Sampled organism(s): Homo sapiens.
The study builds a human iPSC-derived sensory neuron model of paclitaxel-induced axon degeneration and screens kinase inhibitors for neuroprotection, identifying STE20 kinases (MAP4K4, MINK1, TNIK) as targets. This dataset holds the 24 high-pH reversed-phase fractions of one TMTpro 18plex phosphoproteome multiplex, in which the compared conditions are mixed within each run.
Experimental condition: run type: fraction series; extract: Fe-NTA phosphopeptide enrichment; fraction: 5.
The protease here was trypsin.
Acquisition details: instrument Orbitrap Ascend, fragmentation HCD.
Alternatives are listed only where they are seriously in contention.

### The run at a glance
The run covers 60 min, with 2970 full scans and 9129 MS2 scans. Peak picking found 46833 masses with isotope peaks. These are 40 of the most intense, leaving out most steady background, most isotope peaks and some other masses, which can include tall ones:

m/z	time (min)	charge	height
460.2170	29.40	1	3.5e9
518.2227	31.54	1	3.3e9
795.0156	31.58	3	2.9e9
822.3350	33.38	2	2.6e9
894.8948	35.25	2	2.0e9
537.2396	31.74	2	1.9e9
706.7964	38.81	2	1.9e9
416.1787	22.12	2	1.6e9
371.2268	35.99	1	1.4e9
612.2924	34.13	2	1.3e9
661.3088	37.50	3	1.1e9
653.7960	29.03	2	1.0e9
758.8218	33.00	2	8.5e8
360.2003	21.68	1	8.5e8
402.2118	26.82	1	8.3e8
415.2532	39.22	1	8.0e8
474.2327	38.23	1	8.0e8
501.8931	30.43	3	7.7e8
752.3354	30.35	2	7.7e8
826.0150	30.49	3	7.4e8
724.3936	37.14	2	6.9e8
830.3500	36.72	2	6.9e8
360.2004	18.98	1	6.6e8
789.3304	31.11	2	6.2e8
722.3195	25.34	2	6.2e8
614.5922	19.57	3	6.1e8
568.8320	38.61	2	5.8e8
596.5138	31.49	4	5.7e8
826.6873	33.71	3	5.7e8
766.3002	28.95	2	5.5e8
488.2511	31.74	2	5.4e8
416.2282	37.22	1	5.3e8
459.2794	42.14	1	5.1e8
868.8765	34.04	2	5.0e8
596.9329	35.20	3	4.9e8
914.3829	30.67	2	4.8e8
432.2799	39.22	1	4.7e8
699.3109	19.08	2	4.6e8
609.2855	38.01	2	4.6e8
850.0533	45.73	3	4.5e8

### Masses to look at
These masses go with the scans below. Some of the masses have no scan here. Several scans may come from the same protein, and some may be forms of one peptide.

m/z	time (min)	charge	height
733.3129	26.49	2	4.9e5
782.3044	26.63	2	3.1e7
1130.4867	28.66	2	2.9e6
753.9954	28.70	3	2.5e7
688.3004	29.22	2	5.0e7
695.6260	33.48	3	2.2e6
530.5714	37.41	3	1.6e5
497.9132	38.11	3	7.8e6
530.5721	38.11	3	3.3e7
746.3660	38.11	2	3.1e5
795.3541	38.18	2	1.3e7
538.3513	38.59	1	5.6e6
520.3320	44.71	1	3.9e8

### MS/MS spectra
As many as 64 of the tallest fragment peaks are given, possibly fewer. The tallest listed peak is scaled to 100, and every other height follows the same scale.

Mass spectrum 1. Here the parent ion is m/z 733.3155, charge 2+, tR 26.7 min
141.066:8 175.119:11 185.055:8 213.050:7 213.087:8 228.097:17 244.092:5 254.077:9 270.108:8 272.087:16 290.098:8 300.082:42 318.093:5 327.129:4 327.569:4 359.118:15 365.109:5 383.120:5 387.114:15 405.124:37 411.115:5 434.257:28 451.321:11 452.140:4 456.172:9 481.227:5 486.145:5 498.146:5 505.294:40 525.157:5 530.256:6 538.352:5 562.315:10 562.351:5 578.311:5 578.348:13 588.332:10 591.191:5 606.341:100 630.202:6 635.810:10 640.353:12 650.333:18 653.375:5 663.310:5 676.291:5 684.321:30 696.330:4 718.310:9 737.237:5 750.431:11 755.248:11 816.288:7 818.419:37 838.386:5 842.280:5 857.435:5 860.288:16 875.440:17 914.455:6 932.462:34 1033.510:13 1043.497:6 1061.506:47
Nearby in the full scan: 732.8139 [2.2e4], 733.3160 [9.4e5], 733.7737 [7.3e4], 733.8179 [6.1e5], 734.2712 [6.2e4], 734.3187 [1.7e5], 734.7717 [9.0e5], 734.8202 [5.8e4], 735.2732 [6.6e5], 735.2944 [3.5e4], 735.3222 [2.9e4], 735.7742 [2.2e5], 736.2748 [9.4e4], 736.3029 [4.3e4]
Peaks accounted for:
- y3, 290.098
- y4, 405.124
- y6, 591.191
- y9, 860.288
- b1, 434.257
- b2, 505.294
- b3, 606.341
- b5, 818.419
- b6, 875.440
- b7, 932.462
- b8, 1061.506
- y2-H2O, 185.055
- y3-H2O, 272.087
- y4-H2O, 387.114
- y7-H2O, 630.202
- y9-H2O, 842.280
- b3-H2O, 588.332
- b6-H2O, 857.435
- b7-H2O, 914.455
- b8-H2O, 1043.497
- a3, 578.348
- a8, 1033.510
- internal PD, 213.087
- internal GGE, 244.092
- internal PDG, 270.108
- internal DSD-H2O, 300.082
- internal DSD, 318.093
- internal PDGG, 327.129
- internal DGGE, 359.118
- internal PDGGE, 456.172
Best hit: (tmtpro)-EATPDGGEDSDS(-h2o) - fair; or (tmtpro)-EATPDGGEDS(-h2o)DS - speculative
These differ only in where the modification sits.

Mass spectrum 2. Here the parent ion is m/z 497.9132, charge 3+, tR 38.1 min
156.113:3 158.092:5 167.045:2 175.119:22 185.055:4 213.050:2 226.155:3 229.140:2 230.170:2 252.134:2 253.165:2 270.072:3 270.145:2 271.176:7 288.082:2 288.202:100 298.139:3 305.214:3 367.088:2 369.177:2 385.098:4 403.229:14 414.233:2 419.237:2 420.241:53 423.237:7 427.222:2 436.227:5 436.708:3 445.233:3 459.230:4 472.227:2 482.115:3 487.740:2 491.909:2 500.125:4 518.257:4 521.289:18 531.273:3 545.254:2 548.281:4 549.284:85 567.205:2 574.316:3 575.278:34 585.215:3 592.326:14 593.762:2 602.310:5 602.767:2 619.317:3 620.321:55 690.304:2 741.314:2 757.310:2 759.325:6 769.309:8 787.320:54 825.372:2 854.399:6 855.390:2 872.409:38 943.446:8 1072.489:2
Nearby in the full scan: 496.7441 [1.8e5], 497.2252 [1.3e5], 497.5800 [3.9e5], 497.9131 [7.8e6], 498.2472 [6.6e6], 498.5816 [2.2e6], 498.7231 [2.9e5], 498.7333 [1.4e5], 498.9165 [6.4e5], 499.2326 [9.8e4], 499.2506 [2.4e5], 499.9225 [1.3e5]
Peaks accounted for:
- y1, 175.119
- y2, 288.202
- y3, 403.229
- y4, 518.257
- y5, 575.278
- y6, 690.304
- y7, 759.325
- y8, 872.409
- y8++, 436.708
- y9, 943.446
- y9++, 472.227
- y10, 1072.489
- b1, 420.241
- b2, 549.284
- b3, 620.321
- y1-NH3, 158.092
- y2-NH3, 271.176
- y7-H2O, 741.314
- y8-H2O, 854.399
- y8-NH3, 855.390
- b2-H2O, 531.273
- b3-H2O, 602.310
- a2, 521.289
- a3, 592.326
- precursor-H2O+++, 491.909
- internal S(-h2o)D-H2O, 167.045
- internal S(-h2o)D, 185.055
- internal DGD, 288.082
- internal LS(-h2o)D, 298.139
- internal ALS(-h2o)D, 369.177
- cleaved tag, 305.214
Best hit: (tmtpro)-DEALS(-h2o)DGDDLR - good

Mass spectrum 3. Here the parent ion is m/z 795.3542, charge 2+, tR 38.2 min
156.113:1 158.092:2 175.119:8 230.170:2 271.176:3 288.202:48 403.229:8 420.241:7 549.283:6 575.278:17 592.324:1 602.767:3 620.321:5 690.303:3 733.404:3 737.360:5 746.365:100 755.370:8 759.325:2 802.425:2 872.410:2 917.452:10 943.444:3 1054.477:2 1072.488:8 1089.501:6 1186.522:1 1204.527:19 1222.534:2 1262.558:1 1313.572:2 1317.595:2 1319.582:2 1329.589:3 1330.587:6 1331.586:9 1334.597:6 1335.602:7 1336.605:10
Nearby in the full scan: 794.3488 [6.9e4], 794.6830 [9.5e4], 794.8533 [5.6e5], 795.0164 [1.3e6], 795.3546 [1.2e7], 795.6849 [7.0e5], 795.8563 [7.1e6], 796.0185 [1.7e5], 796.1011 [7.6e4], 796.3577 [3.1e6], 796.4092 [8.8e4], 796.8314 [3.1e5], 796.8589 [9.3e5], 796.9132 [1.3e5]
Relative to scan 2, the neutral mass is about 97.98 Da heavier. Recurring here: that scan's b1, b2, b3, y1, y2, y3, y5 and y6.
Peaks accounted for:
- y1, 175.119
- y2, 288.202
- y3, 403.229
- y5, 575.278
- y6, 690.303
- b1, 420.241
- b2, 549.283
- b3, 620.321
- b4, 733.404
- y1-NH3, 158.092
- y2-NH3, 271.176
- y7-H3PO4, 759.325
- y8-H3PO4, 872.410
- y9-H3PO4, 943.444
- y10-H3PO4, 1072.488
- b5-H3PO4, 802.425
- b6-H3PO4, 917.452
- b8-H3PO4, 1089.501
- b9-H3PO4, 1204.527
- a3, 592.324
- precursor-H3PO4++, 746.365
Best hit: (tmtpro)-DEALS(ph)DGDDLR - firm

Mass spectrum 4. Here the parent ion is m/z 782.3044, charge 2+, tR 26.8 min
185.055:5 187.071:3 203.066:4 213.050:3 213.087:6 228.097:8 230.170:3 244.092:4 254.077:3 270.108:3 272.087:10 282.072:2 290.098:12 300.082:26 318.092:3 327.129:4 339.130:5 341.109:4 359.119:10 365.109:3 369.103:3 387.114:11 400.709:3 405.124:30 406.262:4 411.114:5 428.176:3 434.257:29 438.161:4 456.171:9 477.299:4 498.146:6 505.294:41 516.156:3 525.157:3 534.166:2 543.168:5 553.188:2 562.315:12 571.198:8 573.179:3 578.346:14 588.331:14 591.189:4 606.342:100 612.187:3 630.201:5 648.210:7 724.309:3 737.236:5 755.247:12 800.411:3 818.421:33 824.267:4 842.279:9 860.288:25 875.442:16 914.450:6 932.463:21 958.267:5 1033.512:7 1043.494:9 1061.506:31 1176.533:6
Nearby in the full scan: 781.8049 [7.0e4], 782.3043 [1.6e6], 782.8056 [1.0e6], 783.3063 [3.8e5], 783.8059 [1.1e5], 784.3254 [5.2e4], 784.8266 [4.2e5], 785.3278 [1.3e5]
Peaks accounted for:
- y9, 958.267
- b1, 434.257
- b2, 505.294
- b3, 606.342
- b5, 818.421
- b6, 875.442
- b7, 932.463
- b8, 1061.506
- b9, 1176.533
- y2-H3PO4, 203.066
- y3-H3PO4, 290.098
- y4-H3PO4, 405.124
- y5-H3PO4, 534.166
- y6-H3PO4, 591.189
- y7-H3PO4, 648.210
- y9-H3PO4, 860.288
- b3-H2O, 588.331
- b5-H2O, 800.411
- b7-H2O, 914.450
- b8-H2O, 1043.494
- a1, 406.262
- a2, 477.299
- a3, 578.346
- a8, 1033.512
- internal GE, 187.071
- internal PD, 213.087
- internal GGE, 244.092
- internal PDG, 270.108
- internal DSD-H2O, 300.082
- internal DSD, 318.092
- internal PDGG, 327.129
- internal DGGE, 359.119
- internal PDGGE, 456.171
- internal PDGGED, 571.198
Best hit: (tmtpro)-EATPDGGEDSDS(ph) - good; or (tmtpro)-EATPDGGEDS(ph)DS - speculative
These differ only in where the modification sits.

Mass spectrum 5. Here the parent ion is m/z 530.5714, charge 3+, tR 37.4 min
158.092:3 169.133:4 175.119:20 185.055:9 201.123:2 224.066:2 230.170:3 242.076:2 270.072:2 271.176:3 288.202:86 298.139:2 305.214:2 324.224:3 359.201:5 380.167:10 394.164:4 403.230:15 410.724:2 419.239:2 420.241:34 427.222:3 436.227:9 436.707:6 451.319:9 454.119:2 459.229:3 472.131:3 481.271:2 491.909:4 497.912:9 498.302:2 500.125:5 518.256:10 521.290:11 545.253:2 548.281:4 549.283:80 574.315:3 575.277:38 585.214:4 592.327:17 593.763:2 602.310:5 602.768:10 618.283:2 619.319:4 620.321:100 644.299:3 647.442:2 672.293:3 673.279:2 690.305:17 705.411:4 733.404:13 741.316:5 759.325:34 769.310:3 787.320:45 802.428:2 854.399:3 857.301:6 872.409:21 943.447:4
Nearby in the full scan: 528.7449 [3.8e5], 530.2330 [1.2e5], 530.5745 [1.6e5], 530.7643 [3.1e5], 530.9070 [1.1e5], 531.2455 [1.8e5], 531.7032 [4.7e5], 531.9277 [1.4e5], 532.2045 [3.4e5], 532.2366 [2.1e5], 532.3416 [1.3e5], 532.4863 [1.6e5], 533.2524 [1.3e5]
The same neutral mass as scan 3, in a different charge state. Recurring here: that scan's b2, b3, b4, y1, y2, y3, y5 and y6.
Peaks accounted for:
- y1, 175.119
- y2, 288.202
- y3, 403.230
- y4, 518.256
- y5, 575.277
- y6, 690.305
- y7, 857.301
- b1, 420.241
- b2, 549.283
- b3, 620.321
- b4, 733.404
- y1-NH3, 158.092
- y2-NH3, 271.176
- y6-H2O, 672.293
- y6-NH3, 673.279
- y7-H3PO4, 759.325
- y7-H3PO4++, 380.167
- y8-H3PO4, 872.409
- y8-H3PO4++, 436.707
- y9-H3PO4, 943.447
- b3-H2O, 602.310
- b5-H3PO4, 802.428
- a2, 521.290
- a3, 592.327
- a4, 705.411
- precursor-H3PO4+++, 497.912
- cleaved tag, 305.214
Best hit: (tmtpro)-DEALS(ph)DGDDLR - firm

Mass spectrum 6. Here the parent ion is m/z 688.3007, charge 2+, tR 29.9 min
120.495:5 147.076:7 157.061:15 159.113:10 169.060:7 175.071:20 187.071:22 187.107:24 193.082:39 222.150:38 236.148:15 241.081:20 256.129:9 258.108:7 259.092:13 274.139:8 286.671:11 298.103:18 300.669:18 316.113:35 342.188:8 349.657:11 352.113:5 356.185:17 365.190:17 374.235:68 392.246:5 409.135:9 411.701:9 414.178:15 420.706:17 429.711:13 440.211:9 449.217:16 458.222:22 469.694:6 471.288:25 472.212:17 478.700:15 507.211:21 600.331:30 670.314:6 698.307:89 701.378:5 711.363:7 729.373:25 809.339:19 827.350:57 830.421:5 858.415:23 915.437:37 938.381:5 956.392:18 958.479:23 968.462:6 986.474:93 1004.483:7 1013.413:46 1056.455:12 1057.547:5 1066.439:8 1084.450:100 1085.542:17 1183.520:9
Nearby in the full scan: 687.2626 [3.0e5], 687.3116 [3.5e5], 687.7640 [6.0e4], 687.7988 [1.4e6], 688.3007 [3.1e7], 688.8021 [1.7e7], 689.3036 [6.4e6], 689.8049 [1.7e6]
Peaks accounted for:
- y2, 193.082
- b1, 472.212
- b3, 698.307
- b4, 827.350
- b5, 956.392
- b6, 1013.413
- b7, 1084.450
- b8, 1183.520
- y2-H2O, 175.071
- y3-H2O, 274.139
- b2-H3PO4, 471.288
- b3-H3PO4, 600.331
- b4-H3PO4, 729.373
- b4-H2O, 809.339
- b5-H3PO4, 858.415
- b5-H2O, 938.381
- b6-H3PO4, 915.437
- b7-H3PO4, 986.474
- b7-H2O, 1066.439
- b8-H3PO4, 1085.542
- a3, 670.314
- a7, 1056.455
- internal VS-CO, 159.113
- internal EG-H2O, 169.060
- internal EG, 187.071
- internal VS, 187.107
- internal EE-H2O, 241.081
- internal EGA, 258.108
- internal EE, 259.092
- internal EEG-H2O, 298.103
- internal EEG, 316.113
Best hit: (tmtpro)-S(ph)PEEEGAVSS - firm

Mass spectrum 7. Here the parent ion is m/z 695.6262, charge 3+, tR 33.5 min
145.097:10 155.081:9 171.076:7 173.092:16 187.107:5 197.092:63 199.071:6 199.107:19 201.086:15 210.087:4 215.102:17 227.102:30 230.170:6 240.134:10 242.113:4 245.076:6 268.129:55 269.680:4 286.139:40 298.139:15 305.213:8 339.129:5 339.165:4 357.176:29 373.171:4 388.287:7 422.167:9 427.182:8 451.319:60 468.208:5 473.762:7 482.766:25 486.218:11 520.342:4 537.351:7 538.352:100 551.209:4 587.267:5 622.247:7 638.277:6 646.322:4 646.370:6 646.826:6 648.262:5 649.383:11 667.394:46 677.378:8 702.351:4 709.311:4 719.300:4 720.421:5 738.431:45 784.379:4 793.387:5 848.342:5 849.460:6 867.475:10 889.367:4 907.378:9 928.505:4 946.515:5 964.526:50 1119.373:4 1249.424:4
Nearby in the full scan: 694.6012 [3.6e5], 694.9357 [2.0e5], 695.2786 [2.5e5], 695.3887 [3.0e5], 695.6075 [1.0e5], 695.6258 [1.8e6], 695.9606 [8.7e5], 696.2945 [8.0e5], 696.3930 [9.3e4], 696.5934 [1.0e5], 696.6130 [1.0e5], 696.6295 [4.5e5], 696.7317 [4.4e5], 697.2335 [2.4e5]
Peaks accounted for:
- y1, 451.319
- y2, 538.352
- y2++, 269.680
- y3, 667.394
- y4, 738.431
- y5, 867.475
- y6, 964.526
- y6++, 482.766
- b2, 215.102
- b3, 286.139
- b4, 357.176
- b5, 486.218
- b6, 587.267
- y2-H2O, 520.342
- y3-H2O, 649.383
- y4-H2O, 720.421
- y5-H2O, 849.460
- y6-H2O, 946.515
- y6-H2O++, 473.762
- b2-H2O, 197.092
- b3-H2O, 268.129
- b4-H2O, 339.165
- b5-H2O, 468.208
- a2, 187.107
- internal TA-CO, 145.097
- internal TA-H2O, 155.081
- internal TA, 173.092
- internal EP-CO, 199.107
- internal AE, 201.086
- internal EP, 227.102
- internal PEA, 298.139
- internal TAAE, 373.171
- internal EPEA, 427.182
- cleaved tag, 305.213
Best hit: (ac)-ATAAETS(ph)AS(ph)EPEAESK(tmtpro) - good; or (ac)-ATAAET(ph)S(ph)ASEPEAESK(tmtpro) - speculative
These differ only in where the modification sits.

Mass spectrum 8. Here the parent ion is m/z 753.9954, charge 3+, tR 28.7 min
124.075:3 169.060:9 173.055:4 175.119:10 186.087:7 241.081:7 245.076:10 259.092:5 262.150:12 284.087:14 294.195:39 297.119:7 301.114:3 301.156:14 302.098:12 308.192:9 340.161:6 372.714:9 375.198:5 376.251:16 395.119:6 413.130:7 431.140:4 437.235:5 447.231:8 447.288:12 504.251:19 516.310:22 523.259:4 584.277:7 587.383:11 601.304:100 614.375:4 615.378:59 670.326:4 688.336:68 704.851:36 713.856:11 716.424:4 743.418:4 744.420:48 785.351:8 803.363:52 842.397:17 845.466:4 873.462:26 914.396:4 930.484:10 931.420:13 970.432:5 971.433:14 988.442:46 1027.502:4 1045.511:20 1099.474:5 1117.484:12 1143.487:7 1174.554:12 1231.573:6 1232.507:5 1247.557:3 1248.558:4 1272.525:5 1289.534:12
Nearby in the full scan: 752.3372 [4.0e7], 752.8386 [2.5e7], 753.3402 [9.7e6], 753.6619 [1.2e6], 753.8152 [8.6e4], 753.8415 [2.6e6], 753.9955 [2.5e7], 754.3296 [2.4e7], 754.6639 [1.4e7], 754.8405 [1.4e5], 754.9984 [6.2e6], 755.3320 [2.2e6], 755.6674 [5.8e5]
Peaks accounted for:
- y1, 175.119
- y2, 262.150
- y4, 447.231
- y5, 504.251
- y6, 601.304
- y6++, 301.156
- y7, 688.336
- y8, 803.363
- y9, 931.420
- y10, 988.442
- y11, 1117.484
- y12, 1232.507
- y13, 1289.534
- b1, 376.251
- b2, 447.288
- b5, 842.397
- b6, 971.433
- b8, 1143.487
- b9, 1272.525
- y6-NH3, 584.277
- y7-H2O, 670.326
- y8-H2O, 785.351
- y9-NH3, 914.396
- y10-H2O, 970.432
- y11-H2O, 1099.474
- b3-H3PO4, 516.310
- b4-H3PO4, 615.378
- b5-H3PO4, 744.420
- b6-H3PO4, 873.462
- b7-H3PO4, 930.484
- b8-H3PO4, 1045.511
- b9-H3PO4, 1174.554
- b10-H3PO4, 1231.573
- internal GD, 173.055
- internal GQ, 186.087
- internal EE-H2O, 241.081
- internal DE, 245.076
- internal EE, 259.092
- internal EGD-H2O, 284.087
- internal GQD, 301.114
- internal EGD, 302.098
- internal PGGQ, 340.161
- internal EEGD, 431.140
Best hit: (tmtpro)-AAS(ph)VEEGDEGQDSPGGQSR - firm

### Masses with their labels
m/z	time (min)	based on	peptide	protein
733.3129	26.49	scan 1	(tmtpro)-EATPDGGEDSDS(-h2o) (site uncertain)	DTNBP1
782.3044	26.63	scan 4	(tmtpro)-EATPDGGEDSDS(ph) (site uncertain)	DTNBP1
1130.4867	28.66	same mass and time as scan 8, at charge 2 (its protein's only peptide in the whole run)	(tmtpro)-AAS(ph)VEEGDEGQDSPGGQSR	PLCH2 (rests on one peptide)
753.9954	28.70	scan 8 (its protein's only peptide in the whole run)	(tmtpro)-AAS(ph)VEEGDEGQDSPGGQSR	PLCH2 (rests on one peptide)
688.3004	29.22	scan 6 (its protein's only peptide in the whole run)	(tmtpro)-S(ph)PEEEGAVSS	SRSF2 (rests on one peptide)
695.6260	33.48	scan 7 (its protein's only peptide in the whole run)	(ac)-ATAAETS(ph)AS(ph)EPEAESK(tmtpro) (site uncertain)	SART3 (rests on one peptide)
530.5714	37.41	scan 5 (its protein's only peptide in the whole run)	(tmtpro)-DEALS(ph)DGDDLR	XPC (rests on one peptide)
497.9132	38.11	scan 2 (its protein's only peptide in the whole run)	(tmtpro)-DEALS(-h2o)DGDDLR	XPC (rests on one peptide)
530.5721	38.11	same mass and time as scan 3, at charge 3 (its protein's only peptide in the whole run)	(tmtpro)-DEALS(ph)DGDDLR	XPC (rests on one peptide)
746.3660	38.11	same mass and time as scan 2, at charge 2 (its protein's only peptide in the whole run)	(tmtpro)-DEALS(-h2o)DGDDLR	XPC (rests on one peptide)
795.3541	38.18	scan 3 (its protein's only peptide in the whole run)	(tmtpro)-DEALS(ph)DGDDLR	XPC (rests on one peptide)
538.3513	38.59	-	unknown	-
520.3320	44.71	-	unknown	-